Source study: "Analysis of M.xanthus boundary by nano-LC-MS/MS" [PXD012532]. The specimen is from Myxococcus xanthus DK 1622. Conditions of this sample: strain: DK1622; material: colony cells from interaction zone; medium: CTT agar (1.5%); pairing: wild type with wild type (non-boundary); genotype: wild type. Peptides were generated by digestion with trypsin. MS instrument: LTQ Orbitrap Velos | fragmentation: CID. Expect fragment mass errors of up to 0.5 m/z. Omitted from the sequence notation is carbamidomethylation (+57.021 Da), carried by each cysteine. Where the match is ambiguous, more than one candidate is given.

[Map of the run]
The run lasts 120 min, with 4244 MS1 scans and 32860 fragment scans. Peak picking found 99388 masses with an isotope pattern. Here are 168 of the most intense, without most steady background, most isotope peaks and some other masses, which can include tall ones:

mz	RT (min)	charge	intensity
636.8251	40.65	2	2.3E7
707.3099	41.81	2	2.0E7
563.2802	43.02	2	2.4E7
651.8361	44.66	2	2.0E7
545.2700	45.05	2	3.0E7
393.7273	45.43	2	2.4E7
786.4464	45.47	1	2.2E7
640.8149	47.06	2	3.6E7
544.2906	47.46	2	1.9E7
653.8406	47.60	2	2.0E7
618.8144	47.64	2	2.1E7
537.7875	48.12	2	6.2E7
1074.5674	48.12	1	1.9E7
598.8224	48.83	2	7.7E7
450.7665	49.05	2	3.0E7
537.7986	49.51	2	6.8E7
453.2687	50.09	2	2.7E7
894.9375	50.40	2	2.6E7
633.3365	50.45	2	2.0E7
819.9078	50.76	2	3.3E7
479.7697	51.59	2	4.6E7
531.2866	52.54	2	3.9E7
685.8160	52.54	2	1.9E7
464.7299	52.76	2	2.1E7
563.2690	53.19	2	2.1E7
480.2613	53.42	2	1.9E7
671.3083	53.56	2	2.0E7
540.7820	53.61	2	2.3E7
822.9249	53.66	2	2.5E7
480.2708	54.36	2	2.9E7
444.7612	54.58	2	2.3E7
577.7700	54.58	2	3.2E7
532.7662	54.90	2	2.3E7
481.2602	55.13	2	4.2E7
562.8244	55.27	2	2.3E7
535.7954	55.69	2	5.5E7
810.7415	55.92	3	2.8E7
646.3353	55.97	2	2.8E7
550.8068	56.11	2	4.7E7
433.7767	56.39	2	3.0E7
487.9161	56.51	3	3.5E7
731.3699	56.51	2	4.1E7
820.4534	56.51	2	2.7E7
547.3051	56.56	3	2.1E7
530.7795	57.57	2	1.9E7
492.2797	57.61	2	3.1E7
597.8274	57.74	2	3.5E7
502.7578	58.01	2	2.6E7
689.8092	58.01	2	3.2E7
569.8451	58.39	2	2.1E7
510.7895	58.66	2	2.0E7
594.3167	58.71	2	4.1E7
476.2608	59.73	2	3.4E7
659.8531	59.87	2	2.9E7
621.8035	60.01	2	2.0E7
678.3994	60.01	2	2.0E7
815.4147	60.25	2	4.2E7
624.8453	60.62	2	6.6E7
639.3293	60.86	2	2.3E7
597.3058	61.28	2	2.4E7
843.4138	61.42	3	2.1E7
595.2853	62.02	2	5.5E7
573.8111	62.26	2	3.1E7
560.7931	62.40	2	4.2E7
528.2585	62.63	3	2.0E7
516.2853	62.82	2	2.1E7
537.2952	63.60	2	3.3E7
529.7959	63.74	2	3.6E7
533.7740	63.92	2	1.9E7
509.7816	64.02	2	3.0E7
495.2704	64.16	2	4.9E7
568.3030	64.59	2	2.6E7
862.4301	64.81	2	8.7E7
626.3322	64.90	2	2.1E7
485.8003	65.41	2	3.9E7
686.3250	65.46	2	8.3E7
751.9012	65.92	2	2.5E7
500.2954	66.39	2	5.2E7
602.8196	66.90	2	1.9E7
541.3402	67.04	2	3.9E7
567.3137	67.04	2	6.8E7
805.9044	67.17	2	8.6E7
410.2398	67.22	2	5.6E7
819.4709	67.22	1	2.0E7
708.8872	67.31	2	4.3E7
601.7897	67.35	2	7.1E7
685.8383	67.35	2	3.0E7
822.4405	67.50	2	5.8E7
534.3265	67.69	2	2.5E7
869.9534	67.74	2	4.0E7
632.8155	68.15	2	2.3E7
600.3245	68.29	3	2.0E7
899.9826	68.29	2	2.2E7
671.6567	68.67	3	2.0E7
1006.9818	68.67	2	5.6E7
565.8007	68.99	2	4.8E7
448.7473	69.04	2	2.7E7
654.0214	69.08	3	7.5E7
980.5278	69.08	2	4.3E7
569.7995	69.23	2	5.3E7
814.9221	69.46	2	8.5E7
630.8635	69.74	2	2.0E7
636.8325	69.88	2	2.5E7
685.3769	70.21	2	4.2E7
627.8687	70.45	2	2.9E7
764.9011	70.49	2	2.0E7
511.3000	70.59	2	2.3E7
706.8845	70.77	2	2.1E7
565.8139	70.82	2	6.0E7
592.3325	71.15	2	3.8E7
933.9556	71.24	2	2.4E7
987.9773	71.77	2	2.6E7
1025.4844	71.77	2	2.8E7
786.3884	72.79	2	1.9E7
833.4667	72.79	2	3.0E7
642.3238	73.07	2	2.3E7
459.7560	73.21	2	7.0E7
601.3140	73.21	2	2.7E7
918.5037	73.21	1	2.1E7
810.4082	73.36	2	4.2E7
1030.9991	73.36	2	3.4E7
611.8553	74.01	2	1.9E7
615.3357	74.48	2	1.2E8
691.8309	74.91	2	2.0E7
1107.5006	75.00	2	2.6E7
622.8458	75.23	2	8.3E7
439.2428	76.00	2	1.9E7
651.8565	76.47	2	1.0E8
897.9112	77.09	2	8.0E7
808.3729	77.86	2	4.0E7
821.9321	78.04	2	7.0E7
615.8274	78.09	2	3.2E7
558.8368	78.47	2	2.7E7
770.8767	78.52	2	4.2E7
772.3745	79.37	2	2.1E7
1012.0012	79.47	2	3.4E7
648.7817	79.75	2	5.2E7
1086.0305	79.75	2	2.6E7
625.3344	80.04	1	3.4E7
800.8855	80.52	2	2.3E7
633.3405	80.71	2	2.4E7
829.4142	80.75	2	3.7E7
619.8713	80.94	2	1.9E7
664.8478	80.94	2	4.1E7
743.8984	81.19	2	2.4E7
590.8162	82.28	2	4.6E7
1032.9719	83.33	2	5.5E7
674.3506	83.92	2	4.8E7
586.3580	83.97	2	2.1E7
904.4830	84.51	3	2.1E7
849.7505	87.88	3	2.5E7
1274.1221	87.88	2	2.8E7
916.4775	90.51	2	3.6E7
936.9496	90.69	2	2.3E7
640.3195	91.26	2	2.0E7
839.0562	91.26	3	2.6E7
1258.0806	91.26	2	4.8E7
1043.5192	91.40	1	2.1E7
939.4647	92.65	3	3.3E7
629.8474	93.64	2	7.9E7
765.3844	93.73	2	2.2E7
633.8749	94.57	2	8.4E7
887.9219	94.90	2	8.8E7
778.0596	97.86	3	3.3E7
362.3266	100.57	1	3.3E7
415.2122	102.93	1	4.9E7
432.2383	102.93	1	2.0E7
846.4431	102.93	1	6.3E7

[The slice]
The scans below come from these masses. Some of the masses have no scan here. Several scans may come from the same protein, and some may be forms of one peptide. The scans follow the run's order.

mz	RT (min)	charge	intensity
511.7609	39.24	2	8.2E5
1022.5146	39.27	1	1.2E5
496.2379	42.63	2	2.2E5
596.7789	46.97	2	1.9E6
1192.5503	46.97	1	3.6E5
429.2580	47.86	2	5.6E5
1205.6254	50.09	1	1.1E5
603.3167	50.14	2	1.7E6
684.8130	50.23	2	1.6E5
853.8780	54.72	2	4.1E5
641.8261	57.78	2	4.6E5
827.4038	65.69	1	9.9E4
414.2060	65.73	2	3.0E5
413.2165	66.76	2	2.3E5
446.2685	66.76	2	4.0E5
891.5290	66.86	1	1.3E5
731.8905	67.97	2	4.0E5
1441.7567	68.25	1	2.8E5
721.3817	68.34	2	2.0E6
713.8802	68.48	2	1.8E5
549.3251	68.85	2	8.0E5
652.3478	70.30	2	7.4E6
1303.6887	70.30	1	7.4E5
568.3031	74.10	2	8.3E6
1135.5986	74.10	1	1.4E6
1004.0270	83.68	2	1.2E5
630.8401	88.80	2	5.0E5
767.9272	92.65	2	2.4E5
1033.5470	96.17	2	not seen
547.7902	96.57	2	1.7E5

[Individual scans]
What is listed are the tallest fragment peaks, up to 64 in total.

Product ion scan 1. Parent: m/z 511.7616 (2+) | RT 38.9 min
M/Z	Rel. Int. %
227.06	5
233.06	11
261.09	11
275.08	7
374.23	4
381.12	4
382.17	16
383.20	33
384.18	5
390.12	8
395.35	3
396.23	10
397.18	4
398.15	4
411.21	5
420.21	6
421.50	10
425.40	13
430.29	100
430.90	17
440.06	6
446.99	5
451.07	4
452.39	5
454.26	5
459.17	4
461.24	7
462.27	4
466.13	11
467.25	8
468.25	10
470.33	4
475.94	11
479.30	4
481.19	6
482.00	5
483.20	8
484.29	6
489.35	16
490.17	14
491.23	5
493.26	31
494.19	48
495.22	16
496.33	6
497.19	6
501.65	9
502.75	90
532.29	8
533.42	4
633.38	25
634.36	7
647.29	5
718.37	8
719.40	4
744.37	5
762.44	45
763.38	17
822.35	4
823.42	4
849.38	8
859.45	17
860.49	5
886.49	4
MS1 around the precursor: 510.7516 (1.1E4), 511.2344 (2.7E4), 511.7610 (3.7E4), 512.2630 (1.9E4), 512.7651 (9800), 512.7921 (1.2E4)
Fragment ions: y3 +AGK (275.08), y4 +V (374.23), y5 +S (461.24), y6 +A (532.29), y7 +T (633.38), y8 +E (762.44), y8++ (382.17), y9 +P (859.45), y9++ (430.29), b2 +YP (261.09), b3 +E (390.12), b4 +T (491.23), y8-H2O (744.37), a2 (233.06), precursor-H2O++ (502.75), y6 13C (533.42), y7 13C (634.36), y8 13C (763.38), y9 13C (860.49)
First choice: YPETASVAGK
Confidence: 99%
Also possible: none found

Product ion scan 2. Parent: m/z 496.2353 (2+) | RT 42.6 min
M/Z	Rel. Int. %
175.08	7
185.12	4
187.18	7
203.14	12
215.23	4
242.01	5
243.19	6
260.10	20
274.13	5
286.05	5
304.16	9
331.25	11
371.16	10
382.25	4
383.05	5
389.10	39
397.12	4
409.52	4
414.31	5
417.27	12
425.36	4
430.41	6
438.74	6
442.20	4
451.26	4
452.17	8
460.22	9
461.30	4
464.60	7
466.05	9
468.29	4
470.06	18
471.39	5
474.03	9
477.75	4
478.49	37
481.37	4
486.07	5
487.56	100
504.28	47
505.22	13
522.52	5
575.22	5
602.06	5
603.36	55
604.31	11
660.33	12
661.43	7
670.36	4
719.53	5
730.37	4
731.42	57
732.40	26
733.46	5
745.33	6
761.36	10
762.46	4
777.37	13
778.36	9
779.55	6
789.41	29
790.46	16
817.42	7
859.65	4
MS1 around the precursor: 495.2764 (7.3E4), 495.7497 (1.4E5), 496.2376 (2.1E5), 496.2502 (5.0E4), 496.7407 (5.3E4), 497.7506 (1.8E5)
Fragment ions: y2 +ER (304.16), y3 +L (417.27), y4 +S (504.28), y5 +V (603.36), y6 +E (732.40), y7 +G (789.41), y8++ +S (438.74), b2 +DS (203.14), b3 +G (260.10), b4 +E (389.10), b6 +VS (575.22), b8 +LE (817.42), b2-H2O (185.12), b3-H2O (242.01), b4-H2O (371.16), b7-H2O (670.36), a5 (460.22), a7 (660.33), precursor-H2O++ (487.56), y4 13C (505.22), y5 13C (604.31), y6 13C (733.46), y7 13C (790.46)
First choice: DSGEVSLER
Confidence: 99%
Also possible: none found

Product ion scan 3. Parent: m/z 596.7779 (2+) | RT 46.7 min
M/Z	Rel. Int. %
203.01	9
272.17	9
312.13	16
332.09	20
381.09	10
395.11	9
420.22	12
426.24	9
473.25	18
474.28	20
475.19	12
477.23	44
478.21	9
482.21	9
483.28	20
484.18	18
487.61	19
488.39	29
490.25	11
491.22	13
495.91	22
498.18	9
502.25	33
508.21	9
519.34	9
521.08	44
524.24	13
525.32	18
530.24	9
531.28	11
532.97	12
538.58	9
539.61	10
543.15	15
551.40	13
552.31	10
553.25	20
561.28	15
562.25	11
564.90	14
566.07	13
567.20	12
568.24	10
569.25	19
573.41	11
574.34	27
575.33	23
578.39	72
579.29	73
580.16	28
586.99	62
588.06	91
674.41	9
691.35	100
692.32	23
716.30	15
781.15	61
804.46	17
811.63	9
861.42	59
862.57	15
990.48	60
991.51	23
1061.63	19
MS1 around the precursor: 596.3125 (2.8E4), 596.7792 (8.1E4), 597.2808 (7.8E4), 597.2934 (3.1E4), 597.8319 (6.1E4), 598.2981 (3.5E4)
Fragment ions: y4 (420.22), y5 +G (477.23), y7 +VD (691.35), y8 +L (804.46), y9 +G (861.42), y10 +E (990.48), y10++ (495.91), y11 +A (1061.63), y11++ (531.28), b2 +MA (203.01), b3 +E (332.09), b5 +GL (502.25), b7 +VD (716.30), a5 (474.28), precursor-H2O++ (588.06), y5 13C (478.21), y7 13C (692.32), y9 13C (862.57), y10 13C (991.51)
First choice: MAEGLVDGSADK
Confidence: 99%
Also possible: none found

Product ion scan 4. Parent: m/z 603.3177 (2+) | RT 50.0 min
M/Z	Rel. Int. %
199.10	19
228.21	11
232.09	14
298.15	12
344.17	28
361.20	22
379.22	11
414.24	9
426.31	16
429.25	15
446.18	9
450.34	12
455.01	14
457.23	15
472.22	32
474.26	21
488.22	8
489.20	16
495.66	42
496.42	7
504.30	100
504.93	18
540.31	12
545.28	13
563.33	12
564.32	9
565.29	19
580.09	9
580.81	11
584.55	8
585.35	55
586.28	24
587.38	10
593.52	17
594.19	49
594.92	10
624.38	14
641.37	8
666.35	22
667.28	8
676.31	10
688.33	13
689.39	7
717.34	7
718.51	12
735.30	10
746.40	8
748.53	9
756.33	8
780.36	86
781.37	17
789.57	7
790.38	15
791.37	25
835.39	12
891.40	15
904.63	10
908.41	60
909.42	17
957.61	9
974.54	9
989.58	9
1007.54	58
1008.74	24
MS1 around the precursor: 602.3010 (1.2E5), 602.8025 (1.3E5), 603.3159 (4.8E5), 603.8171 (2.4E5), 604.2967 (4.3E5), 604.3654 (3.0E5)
Fragment ions: y2 +GR (232.09), y3 +F (379.22), y4 +A (450.34), y5 +D (565.29), y6 +T (666.35), y7 +N (780.36), y8 +Q (908.41), y9 +V (1007.54), y9++ (504.30), b2 +VV (199.10), b3 +V (298.15), b4 +Q (426.31), b5 +N (540.31), b6 +T (641.37), b7 +D (756.33), b9 +AF (974.54), y3-H2O (361.20), y8-NH3 (891.40), b6-NH3 (624.38), precursor-H2O++ (594.19), y6 13C (667.28), y7 13C (781.37), y8 13C (909.42), y9 13C (1008.74)
First choice: VVVQNTDAFGR
Confidence: 99%
Also possible: none found

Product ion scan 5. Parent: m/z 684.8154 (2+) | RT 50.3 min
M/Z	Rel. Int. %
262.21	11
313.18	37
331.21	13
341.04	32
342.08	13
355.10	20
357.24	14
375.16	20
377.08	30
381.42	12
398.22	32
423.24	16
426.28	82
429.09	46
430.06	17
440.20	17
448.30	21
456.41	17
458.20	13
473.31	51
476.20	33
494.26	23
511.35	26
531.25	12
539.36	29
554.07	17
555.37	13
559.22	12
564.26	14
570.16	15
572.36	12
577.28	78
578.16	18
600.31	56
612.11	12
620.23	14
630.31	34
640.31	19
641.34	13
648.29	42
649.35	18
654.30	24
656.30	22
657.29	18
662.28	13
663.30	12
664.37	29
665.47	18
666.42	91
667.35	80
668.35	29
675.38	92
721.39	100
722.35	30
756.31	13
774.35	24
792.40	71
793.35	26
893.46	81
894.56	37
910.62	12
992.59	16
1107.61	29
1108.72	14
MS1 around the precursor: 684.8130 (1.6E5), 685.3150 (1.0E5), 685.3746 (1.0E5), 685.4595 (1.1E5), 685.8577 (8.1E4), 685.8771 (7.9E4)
Fragment ions: none made
First choice: no confident match

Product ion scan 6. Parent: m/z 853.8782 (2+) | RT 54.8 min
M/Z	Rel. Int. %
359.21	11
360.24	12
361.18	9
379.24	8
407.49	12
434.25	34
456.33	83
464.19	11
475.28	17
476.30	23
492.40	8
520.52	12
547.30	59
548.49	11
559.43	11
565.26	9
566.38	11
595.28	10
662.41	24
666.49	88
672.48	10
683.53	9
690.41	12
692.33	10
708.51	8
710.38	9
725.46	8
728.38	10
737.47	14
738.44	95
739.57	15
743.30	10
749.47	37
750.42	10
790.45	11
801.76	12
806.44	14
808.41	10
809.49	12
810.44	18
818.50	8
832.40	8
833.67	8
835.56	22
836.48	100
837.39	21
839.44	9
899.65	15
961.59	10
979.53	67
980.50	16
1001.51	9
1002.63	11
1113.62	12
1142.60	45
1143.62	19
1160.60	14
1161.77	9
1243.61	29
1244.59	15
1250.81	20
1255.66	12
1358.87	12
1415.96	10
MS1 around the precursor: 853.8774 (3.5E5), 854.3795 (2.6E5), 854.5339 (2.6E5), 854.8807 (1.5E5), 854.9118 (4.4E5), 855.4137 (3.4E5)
Fragment ions: y4 (434.25), y6 +DI (662.41), y7 +S (749.47), y9 +ET (979.53), y10 +Y (1142.60), y11 +T (1243.61), y13++ +GD (708.51), b5 (464.19), b6 +T (565.26), b7 +Y (728.38), b11 (1160.60), y3-NH3 (360.24), b7-H2O (710.38), b8-H2O (839.44), b12-H2O (1255.66), y5 or b6-H2O (547.30), y7 13C (750.42), y9 13C (980.50), y10 13C (1143.62), b11 13C (1161.77), y11 13C (1244.59)
First choice: FGSGDTYETSDIGTTR
Confidence: 99%
Also possible: none found

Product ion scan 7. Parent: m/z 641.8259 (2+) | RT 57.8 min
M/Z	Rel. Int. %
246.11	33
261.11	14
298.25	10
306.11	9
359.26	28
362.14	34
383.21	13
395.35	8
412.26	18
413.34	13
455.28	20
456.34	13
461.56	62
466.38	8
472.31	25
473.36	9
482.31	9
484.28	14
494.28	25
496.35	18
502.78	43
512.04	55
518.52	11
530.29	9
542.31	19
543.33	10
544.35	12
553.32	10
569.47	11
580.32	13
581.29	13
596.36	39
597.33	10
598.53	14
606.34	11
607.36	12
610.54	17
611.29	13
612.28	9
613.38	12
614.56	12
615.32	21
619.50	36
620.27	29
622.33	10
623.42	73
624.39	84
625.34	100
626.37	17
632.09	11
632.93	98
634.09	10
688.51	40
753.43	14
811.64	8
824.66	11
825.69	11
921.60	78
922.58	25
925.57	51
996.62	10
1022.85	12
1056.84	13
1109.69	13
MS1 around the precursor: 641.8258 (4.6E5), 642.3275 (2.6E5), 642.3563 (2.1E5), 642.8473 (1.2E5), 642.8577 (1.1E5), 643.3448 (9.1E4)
Fragment ions: y2 +AR (246.11), y4 +PE (472.31), y7 +IPA (753.43), y8 +A (824.66), y9 +P (921.60), y9++ (461.56), y10++ +T (512.04), b2 +ME (261.11), b3 +T (362.14), b5 +PA (530.29), y4-NH3 (455.28), y6-H2O (622.33), b6-H2O (625.34), precursor-H2O++ (632.93), y4 13C (473.36), b6-H2O 13C (626.37), y9 13C (922.58)
First choice: METPAIPAPEAR
Confidence: 99%
Also possible: none found

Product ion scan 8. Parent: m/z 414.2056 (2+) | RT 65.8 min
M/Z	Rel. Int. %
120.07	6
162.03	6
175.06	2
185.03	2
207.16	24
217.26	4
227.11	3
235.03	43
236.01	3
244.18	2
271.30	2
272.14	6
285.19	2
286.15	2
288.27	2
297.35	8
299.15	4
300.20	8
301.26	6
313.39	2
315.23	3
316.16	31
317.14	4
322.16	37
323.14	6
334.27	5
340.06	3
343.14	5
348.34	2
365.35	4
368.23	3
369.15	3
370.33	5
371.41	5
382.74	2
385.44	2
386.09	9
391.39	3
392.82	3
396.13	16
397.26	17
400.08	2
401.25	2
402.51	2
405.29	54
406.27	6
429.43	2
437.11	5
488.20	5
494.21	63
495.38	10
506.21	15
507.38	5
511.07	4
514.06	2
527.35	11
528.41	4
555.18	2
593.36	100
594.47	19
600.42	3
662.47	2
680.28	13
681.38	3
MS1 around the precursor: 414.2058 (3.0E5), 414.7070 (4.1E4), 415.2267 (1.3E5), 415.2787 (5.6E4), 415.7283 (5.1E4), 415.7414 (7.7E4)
Fragment ions: y1 +R (175.06), y2 +F (322.16), y3 +D (437.11), y4 +G (494.21), y5 +V (593.36), y6 +S (680.28), b2 +FS (235.03), b3 +V (334.27), b5 +GD (506.21), b3-H2O (316.16), b5-H2O (488.20), a2 (207.16), precursor-H2O++ (405.29), y4 13C (495.38), b5 13C (507.38), y5 13C (594.47), y6 13C (681.38)
First choice: FSVGDFR
Confidence: 99%
Also possible: none found

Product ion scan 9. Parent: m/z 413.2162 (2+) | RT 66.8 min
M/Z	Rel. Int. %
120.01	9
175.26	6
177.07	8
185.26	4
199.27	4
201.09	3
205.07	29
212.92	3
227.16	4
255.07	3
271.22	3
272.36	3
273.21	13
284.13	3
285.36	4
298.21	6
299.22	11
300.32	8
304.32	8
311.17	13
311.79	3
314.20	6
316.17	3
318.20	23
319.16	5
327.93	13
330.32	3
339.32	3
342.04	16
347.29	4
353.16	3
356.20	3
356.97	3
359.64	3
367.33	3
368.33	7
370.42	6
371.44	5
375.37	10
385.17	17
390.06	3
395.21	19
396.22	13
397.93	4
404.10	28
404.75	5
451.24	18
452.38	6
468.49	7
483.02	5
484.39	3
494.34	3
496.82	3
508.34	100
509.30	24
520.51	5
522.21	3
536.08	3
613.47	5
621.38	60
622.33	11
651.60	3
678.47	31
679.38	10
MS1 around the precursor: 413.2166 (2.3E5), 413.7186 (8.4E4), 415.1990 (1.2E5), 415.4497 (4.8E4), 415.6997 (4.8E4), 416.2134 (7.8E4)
Fragment ions: y1 +R (175.26), y2 +E (304.32), y3 +F (451.24), y4 +G (508.34), y5 +L (621.38), y5++ (311.17), y6 +G (678.47), b2 +FG (205.07), b3 +L (318.20), b4 +G (375.37), a2 (177.07), a4 (347.29), a5 (494.34), precursor-H2O++ (404.10), y3 13C (452.38), y4 13C (509.30), y5 13C (622.33), y6 13C (679.38)
First choice: FGLGFER
Confidence: 99%
Also possible: none found

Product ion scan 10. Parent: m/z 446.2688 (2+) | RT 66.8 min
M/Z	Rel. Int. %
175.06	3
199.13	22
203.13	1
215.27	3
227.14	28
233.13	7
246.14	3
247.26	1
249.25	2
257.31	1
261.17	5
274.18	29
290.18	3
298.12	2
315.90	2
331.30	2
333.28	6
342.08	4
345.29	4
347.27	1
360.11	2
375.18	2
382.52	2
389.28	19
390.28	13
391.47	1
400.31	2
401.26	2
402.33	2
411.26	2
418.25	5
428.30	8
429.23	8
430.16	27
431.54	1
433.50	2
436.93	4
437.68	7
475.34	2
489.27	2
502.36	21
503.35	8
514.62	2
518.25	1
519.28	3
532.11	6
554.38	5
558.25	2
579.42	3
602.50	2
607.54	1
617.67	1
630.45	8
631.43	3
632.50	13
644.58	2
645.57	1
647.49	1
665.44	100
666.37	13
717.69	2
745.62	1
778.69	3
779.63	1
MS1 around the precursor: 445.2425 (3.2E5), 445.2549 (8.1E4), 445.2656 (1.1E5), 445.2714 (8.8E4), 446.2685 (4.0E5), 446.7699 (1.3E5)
Fragment ions: y1 +R (175.06), y2 +D (290.18), y3 +V (389.28), y4 +L (502.36), y5 +Y (665.44), y5++ (333.28), b2 +LL (227.14), b3 +Y (390.28), b5 +LV (602.50), a2 (199.13), a4 (475.34), b3 13C (391.47), y5 13C (666.37)
First choice: LLYLVDR
Confidence: 99%
Also possible: none found

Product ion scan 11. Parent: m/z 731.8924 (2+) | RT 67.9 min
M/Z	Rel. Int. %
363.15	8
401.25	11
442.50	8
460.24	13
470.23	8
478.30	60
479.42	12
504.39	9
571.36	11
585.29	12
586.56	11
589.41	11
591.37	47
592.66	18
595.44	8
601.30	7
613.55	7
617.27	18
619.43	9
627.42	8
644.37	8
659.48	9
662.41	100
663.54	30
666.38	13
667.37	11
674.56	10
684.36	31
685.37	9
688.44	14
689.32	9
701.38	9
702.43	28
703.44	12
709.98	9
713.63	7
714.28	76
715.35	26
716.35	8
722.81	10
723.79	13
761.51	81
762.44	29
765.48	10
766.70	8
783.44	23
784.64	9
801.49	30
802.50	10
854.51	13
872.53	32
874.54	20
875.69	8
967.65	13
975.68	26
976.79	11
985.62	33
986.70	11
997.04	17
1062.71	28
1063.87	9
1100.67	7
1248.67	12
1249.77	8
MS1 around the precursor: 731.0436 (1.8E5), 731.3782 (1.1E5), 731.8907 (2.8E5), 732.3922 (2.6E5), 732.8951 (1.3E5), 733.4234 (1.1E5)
Fragment ions: y3 +TSR (363.15), y4 +D (478.30), y5 +L (591.37), y6 +A (662.41), y7 +V (761.51), y8 +L (874.54), y9 +T (975.68), y10 +S (1062.71), y12 +DA (1248.67), b4 (401.25), b6 +ST (589.41), b7 +L (702.43), b8 +V (801.49), b9 +A (872.53), b10 +L (985.62), b11 +D (1100.67), y6-H2O (644.37), b5-H2O (470.23), b6-H2O (571.36), b7-H2O (684.36), b8-H2O (783.44), b9-H2O (854.51), b10-H2O (967.65), y4-H2O or a5 (460.24), precursor-H2O++ (722.81), y4 13C (479.42), y6 13C (663.54), b7-H2O 13C (685.37), b7 13C (703.44), y7 13C (762.44), b8-H2O 13C (784.64), b8 13C (802.50), y8 13C (875.69), y9 13C (976.79), b10 13C (986.70), y10 13C (1063.87), y12 13C (1249.77)
First choice: ITDASTLVALDTSR
Confidence: 99%
Also possible: none found

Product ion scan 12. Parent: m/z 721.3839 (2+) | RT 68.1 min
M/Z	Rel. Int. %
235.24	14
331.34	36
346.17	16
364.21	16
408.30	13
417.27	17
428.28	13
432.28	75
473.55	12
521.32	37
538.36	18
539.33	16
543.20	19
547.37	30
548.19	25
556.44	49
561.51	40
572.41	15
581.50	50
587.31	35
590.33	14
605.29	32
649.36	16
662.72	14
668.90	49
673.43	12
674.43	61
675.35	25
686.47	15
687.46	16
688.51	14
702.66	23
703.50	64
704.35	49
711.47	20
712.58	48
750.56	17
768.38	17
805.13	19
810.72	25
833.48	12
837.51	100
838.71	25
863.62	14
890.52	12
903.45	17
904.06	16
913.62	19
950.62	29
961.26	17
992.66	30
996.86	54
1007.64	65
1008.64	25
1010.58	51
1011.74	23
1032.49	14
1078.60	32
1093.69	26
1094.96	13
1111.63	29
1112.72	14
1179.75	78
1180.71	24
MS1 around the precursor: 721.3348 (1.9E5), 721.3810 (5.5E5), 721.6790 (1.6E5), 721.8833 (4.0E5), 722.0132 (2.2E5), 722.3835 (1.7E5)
Fragment ions: y3 +PSK (331.34), y4 +T (432.28), y5 +E (561.51), y6 +L (674.43), y7 +Y (837.51), y8 +L (950.62), y9 +G (1007.64), y10 +A (1078.60), y11 +T (1179.75), b3 +VYT (364.21), b6 +AGL (605.29), b7 +Y (768.38), b9 +LE (1010.58), b10 +T (1111.63), b3-H2O (346.17), b4-H2O (417.27), b8-H2O (863.62), b9-H2O (992.66), b10-H2O (1093.69), a2 (235.24), precursor-H2O++ (712.58), y6 13C (675.35), y7 13C (838.71), y9 13C (1008.64), b9 13C (1011.74), b10 13C (1112.72), y11 13C (1180.71)
First choice: VYTAGLYLETPSK
Confidence: 99%
Also possible: none found

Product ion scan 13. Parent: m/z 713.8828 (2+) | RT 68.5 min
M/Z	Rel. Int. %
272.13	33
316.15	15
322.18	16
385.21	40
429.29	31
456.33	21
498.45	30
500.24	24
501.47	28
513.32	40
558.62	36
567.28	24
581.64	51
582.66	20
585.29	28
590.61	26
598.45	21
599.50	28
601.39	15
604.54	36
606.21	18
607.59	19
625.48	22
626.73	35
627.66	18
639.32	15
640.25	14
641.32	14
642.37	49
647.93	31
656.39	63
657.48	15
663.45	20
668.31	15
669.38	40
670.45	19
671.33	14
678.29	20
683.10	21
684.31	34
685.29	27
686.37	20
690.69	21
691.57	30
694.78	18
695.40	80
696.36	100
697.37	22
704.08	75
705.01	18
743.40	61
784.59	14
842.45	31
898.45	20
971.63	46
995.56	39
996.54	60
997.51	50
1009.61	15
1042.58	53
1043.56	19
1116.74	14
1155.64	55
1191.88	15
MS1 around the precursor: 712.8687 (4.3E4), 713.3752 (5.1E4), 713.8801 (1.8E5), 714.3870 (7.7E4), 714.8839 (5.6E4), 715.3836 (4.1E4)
Fragment ions: y2 +PR (272.13), y5 +GAL (513.32), y6 +E (642.37), y7 +T (743.40), y8 +V (842.45), y9 +E (971.63), y10 +A (1042.58), b6 (585.29), b7 +V (684.31), b12 (1155.64), b6-H2O (567.28), b4 or y3 (385.21), y4 or b5 (456.33), y10 13C (1043.56)
First choice: LGDVAEVTEGALPR
Confidence: 99%
Also possible: none found

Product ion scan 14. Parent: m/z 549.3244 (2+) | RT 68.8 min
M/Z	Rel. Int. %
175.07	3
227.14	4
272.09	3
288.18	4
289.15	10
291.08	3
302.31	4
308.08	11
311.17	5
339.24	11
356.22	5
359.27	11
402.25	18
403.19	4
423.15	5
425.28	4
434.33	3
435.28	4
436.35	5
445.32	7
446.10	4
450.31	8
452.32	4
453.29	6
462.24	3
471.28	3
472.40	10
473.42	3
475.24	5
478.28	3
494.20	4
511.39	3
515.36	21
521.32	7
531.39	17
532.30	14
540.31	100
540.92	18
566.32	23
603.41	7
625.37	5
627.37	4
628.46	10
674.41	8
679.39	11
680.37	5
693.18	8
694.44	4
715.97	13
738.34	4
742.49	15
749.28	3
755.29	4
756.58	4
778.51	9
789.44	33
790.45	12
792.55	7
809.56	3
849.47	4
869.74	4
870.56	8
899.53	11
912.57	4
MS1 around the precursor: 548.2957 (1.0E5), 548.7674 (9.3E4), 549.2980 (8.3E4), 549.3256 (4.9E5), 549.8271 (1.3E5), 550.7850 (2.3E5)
Fragment ions: y1 +R (175.07), y2 +N (289.15), y3 +I (402.25), y4 +L (515.36), y5 +L (628.46), y6 +N (742.49), y8 +GI (912.57), b4 (356.22), b8 (809.56), b4-NH3 (339.24), b5-H2O (452.32), b5-NH3 (453.29), b6-NH3 (566.32), b7-NH3 (679.39), b8-NH3 (792.55), precursor-H2O++ (540.31), y3 13C (403.19), b7-NH3 13C (680.37)
First choice: QGGINLLINR
Confidence: 99%
Also possible: none found

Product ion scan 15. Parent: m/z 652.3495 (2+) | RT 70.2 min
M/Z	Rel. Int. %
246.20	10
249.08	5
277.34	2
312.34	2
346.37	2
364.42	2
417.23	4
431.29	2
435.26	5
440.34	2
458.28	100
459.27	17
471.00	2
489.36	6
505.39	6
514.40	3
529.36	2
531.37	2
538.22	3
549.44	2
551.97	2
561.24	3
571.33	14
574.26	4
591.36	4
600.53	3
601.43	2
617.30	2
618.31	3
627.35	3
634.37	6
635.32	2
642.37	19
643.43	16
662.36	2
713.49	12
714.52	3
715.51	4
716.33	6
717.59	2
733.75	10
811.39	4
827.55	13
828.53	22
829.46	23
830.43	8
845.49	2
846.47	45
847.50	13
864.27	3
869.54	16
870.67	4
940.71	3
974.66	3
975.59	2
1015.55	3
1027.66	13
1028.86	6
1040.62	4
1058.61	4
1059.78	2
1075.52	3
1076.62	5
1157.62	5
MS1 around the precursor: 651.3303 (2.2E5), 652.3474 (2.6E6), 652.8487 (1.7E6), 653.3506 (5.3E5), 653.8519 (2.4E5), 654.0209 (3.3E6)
Fragment ions: y2 +VK (246.20), y4 +PD (458.28), y5 +I (571.33), y6 +A (642.37), y7 +A (713.49), y8 +N (827.55), y9 +F (974.66), y10 +T (1075.52), b5 (591.36), b6 +A (662.36), b8 +AI (846.47), b11 +PDV (1157.62), y4-H2O (440.34), b5-NH3 (574.26), b7-NH3 (716.33), b8-H2O (828.53), b8-NH3 (829.46), b10-H2O (1040.62), a6 (634.37), y7 13C (714.52), b8-NH3 13C (830.43), b8 13C (847.50), y9 13C (975.59)
First choice: LDTFNAAIPDVK
Confidence: 99%
Also possible: none found

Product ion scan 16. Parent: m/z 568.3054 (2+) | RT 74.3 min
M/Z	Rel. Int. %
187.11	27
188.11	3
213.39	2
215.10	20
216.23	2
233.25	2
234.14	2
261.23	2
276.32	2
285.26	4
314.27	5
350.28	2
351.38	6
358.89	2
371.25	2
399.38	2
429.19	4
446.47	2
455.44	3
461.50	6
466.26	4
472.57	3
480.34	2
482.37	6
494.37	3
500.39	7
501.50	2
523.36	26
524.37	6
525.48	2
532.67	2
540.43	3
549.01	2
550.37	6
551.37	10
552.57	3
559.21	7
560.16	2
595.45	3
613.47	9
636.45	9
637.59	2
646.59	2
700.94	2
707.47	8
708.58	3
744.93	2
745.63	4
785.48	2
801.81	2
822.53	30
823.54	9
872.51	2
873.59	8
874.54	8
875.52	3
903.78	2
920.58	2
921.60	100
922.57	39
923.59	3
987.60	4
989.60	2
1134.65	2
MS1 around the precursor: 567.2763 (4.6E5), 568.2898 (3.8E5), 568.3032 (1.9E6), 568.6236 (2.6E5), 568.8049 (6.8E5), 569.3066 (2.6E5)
Fragment ions: y3 +GFK (351.38), y4 +D (466.26), y5 +G (523.36), y6 +I (636.45), y7 +A (707.47), y8 +D (822.53), y9 +V (921.60), y9++ (461.50), b2 +TI (215.10), b3 +V (314.27), b4 +D (429.19), b5 +A (500.39), b6 +I (613.47), b8 +GD (785.48), b10 +GF (989.60), y2-H2O (276.32), b5-H2O (482.37), b6-H2O (595.45), a2 (187.11), b5 13C (501.50), y5 13C (524.37), y6 13C (637.59), y7 13C (708.58), y8 13C (823.54), y9 13C (922.57)
First choice: TIVDAIGDGFK
Confidence: 99%
Also possible: none found

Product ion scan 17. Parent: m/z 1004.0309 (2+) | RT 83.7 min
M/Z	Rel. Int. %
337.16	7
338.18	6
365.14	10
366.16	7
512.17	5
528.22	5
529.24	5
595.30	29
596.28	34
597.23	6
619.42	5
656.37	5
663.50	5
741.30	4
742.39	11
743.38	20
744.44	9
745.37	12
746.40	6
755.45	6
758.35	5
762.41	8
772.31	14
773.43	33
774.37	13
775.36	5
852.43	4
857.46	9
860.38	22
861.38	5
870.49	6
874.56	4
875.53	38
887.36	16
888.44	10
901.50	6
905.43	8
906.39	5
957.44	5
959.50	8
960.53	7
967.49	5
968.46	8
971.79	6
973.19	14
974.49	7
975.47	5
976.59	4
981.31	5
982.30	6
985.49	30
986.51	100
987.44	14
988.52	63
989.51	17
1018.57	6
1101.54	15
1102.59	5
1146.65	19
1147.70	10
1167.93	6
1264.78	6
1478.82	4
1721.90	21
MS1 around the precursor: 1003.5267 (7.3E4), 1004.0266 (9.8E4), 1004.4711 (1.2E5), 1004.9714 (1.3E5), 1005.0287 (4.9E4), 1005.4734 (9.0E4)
Fragment ions: y10 (988.52), y11 +I (1101.54), y12 +Y (1264.78), y14 +LT (1478.82), b5 (528.22), b7 +LT (742.39), b8 +Y (905.43), b9 +I (1018.57), y9-NH3 (874.56), b8-H2O (887.36), b8-H2O 13C (888.44), b8 13C (906.39), y10 13C (989.51), y11 13C (1102.59)
First choice: GDELILTYIPGQGTQVSSK as its M+1 isotope
Confidence: 65%
Also possible: none found

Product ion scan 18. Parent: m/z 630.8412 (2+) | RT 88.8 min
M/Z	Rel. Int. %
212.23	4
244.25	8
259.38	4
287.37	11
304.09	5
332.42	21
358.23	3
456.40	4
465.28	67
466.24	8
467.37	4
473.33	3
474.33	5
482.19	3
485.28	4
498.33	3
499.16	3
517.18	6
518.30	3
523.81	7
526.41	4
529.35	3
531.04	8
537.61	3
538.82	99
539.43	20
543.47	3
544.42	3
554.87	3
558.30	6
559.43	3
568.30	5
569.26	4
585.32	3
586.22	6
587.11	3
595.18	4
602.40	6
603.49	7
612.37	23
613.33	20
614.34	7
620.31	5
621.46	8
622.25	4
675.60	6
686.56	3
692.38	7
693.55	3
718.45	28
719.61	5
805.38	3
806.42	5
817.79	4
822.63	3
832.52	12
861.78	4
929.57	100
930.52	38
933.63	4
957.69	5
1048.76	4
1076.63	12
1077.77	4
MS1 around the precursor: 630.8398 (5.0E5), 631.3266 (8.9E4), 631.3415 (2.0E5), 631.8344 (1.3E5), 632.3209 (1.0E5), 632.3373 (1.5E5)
Fragment ions: y4 (474.33), y5 +F (621.46), y6 +P (718.45), y7 +N (832.52), y8 +P (929.57), y8++ (465.28), y9 +F (1076.63), y9++ (538.82), b3 +AIF (332.42), b5 +PN (543.47), b9 (957.69), y5-H2O (603.49), b5-NH3 (526.41), a6 (612.37), y6 13C (719.61), y8 13C (930.52), y9 13C (1077.77)
First choice: AIFPNPFGIER
Confidence: 99%
Also possible: none found

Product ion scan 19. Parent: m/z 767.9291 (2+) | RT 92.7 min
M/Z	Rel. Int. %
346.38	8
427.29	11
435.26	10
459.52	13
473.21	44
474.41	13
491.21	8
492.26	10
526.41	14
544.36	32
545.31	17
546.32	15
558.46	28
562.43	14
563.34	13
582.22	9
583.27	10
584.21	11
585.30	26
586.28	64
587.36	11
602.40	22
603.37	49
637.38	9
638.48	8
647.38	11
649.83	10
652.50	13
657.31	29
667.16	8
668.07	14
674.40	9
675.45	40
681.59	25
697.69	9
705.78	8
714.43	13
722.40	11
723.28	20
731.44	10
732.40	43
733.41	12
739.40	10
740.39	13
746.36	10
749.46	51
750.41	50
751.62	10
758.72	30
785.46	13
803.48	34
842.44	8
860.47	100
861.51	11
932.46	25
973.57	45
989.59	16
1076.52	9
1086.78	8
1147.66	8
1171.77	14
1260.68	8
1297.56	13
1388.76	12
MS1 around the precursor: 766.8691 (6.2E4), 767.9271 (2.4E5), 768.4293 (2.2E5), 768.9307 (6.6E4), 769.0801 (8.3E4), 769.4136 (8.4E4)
Fragment ions: y5 (546.32), y6 +G (603.37), y7 +E (732.40), y8 +A (803.48), y9 +G (860.47), y10 +L (973.57), y11 +L (1086.78), y13++ +FT (668.07), b5 (562.43), b6 +L (675.45), b9 +GAE (932.46), b10 +G (989.59), b11 +S (1076.52), b13 +LA (1260.68), b14 +Q (1388.76), y9-H2O (842.44), a6 (647.38), b7-H2O or y7-H2O (714.43), b8-H2O or y8-H2O (785.46), y7 13C (733.41), y9 13C (861.51)
First choice: SLFTLLGAEGSLAQK
Confidence: 99%
Also possible: none found

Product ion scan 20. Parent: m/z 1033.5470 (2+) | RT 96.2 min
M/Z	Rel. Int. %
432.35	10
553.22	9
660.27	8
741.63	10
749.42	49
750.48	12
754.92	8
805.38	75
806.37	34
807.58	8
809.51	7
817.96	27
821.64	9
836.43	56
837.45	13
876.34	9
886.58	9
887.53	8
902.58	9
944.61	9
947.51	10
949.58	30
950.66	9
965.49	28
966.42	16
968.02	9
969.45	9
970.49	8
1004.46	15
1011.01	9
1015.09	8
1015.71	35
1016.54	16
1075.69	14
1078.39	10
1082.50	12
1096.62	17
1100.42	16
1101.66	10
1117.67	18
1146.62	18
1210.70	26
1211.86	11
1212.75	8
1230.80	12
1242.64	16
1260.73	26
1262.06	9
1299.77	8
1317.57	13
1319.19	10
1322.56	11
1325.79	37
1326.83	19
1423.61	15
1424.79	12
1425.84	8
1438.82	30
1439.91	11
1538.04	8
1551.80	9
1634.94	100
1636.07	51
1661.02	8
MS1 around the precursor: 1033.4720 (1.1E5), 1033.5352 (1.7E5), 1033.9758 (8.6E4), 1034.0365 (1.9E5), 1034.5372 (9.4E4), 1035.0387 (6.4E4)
Fragment ions: y5 (553.22), y7 +PV (749.42), y8 +S (836.43), y9 +L (949.58), y10 +F (1096.62), y11 +N (1210.70), y12 +D (1325.79), y13 +L (1438.82), y14 +V (1538.04), y15 +P (1634.94), y15++ (817.96), y18++ +TAQ (968.02), b4 (432.35), b10 (1117.67), b11 +L (1230.80), b12 +S (1317.57), b15 +PVF (1661.02), b12-H2O (1299.77), y7 13C (750.48), y8 13C (837.45), y9 13C (950.66), y11 13C (1211.86), y12 13C (1326.83), y13 13C (1439.91), y15 13C (1636.07)
First choice: MTAQPVLDNFLSPVFSATK
Confidence: 90%
Also possible: none found

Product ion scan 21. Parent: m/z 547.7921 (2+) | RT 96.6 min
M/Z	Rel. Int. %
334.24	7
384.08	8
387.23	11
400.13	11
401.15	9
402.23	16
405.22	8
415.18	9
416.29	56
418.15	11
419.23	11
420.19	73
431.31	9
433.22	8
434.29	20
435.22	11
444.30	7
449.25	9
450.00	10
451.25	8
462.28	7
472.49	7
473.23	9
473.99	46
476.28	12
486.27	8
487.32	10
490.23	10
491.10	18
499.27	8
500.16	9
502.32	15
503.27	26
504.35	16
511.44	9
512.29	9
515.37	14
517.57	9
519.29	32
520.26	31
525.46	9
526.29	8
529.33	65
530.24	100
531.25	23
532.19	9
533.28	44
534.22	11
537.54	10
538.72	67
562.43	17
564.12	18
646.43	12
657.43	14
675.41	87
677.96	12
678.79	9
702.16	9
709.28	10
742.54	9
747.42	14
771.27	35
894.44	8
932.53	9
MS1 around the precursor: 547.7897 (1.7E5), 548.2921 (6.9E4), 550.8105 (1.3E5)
Against scan 19, the neutral mass is about 440.27 Da lighter. The peaks in common include scan 19's b5, b6 and b9. Moved by the same mass: that scan's y9 to 420.19 (y5 here), y10 to 533.28 (y6 here), y11 to 646.43 (y7 here).
Fragment ions: y5 (420.19), y6 +L (533.28), y7 +L (646.43), y8 +T (747.42), y9 +F (894.44), b4 (449.25), b5 +L (562.43), b6 +L (675.41), b9 +GAE (932.53), y5-H2O (402.23), b4-H2O (431.31), b6-H2O (657.43), precursor-H2O++ (538.72), y6 13C (534.22)
First choice: SLFTLLGAEGS
Confidence: 99%
Also possible: none found

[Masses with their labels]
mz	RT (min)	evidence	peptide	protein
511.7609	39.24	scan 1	YPETASVAGK	Chalcone isomerase domain-containing protein (Q1D2M0)
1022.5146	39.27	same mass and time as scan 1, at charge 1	YPETASVAGK	Chalcone isomerase domain-containing protein (Q1D2M0)
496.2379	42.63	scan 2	DSGEVSLER	HTH HARE-type domain-containing protein (Q1D4U3)
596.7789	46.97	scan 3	MAEGLVDGSADK	NADH dehydrogenase I, L subunit (Q1DDD1)
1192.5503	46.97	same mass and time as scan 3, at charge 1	MAEGLVDGSADK	NADH dehydrogenase I, L subunit (Q1DDD1)
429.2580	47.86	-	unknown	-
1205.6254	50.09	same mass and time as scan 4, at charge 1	VVVQNTDAFGR	Branched-chain amino acid ABC transporter permease (A0A7Y4MQ68)
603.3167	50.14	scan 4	VVVQNTDAFGR	Branched-chain amino acid ABC transporter permease (A0A7Y4MQ68)
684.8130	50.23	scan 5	unknown	-
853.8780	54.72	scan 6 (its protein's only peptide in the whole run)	FGSGDTYETSDIGTTR	NAD(P)-binding domain-containing protein (Q1CW56) (rests on one peptide)
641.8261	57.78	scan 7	METPAIPAPEAR	Branched-chain amino acid ABC transporter permease (A0A7Y4MQ68)
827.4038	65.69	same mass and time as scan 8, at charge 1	FSVGDFR	NADH dehydrogenase I, L subunit (Q1DDD1)
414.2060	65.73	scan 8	FSVGDFR	NADH dehydrogenase I, L subunit (Q1DDD1)
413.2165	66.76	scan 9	FGLGFER	asnS
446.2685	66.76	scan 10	LLYLVDR	hppD
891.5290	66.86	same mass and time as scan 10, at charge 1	LLYLVDR	hppD
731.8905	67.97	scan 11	ITDASTLVALDTSR	NADH dehydrogenase I, L subunit (Q1DDD1)
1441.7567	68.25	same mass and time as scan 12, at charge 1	VYTAGLYLETPSK	Chalcone isomerase domain-containing protein (Q1D2M0)
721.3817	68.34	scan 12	VYTAGLYLETPSK	Chalcone isomerase domain-containing protein (Q1D2M0)
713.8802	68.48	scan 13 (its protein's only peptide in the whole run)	LGDVAEVTEGALPR	Heavy metal efflux pump, CzcA family (Q1D6S7) (rests on one peptide)
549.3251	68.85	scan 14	QGGINLLINR	hppD
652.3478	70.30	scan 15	LDTFNAAIPDVK	Chalcone isomerase domain-containing protein (Q1D2M0)
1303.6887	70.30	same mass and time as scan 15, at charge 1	LDTFNAAIPDVK	Chalcone isomerase domain-containing protein (Q1D2M0)
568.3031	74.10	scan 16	TIVDAIGDGFK	Chalcone isomerase domain-containing protein (Q1D2M0)
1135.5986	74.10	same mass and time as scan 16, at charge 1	TIVDAIGDGFK	Chalcone isomerase domain-containing protein (Q1D2M0)
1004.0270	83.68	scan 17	GDELILTYIPGQGTQVSSK as its M+1 isotope (uncertain)	Chalcone isomerase domain-containing protein (Q1D2M0), if the peptide is right
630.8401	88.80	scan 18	AIFPNPFGIER	NADH dehydrogenase I, L subunit (Q1DDD1)
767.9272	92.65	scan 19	SLFTLLGAEGSLAQK	Branched-chain amino acid ABC transporter permease (A0A7Y4MQ68)
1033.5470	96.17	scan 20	MTAQPVLDNFLSPVFSATK	NADH dehydrogenase I, L subunit (Q1DDD1)
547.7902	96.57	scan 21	SLFTLLGAEGS	Branched-chain amino acid ABC transporter permease (A0A7Y4MQ68)

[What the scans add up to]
- Scans 1, 12, 15 and 16: 4 peptides of Chalcone isomerase domain-containing protein (MXAN_4947, Q1D2M0). These scans cover residues 28-37, 54-66, 92-102 and 116-127 of its 185 residues. Scan 17 may belong here too.
- Scans 3, 8, 11, 18 and 20: 5 peptides of NADH dehydrogenase I, L subunit (MXAN_1082, Q1DDD1). These scans cover residues 70-80, 95-101, 259-270, 565-583 and 585-598 of its 731 residues.
- Scans 4, 7, 19 and 21: 4 peptides of Branched-chain amino acid ABC transporter permease (HNV28_07320, A0A7Y4MQ68). These scans cover residues 1-12, 155-165 and 294-308 of its 354 residues.
- Scans 10 and 14: 2 peptides of 4-hydroxyphenylpyruvate dioxygenase (hppD, Q1D8M0). These scans cover residues 52-61 and 124-130 of its 354 residues.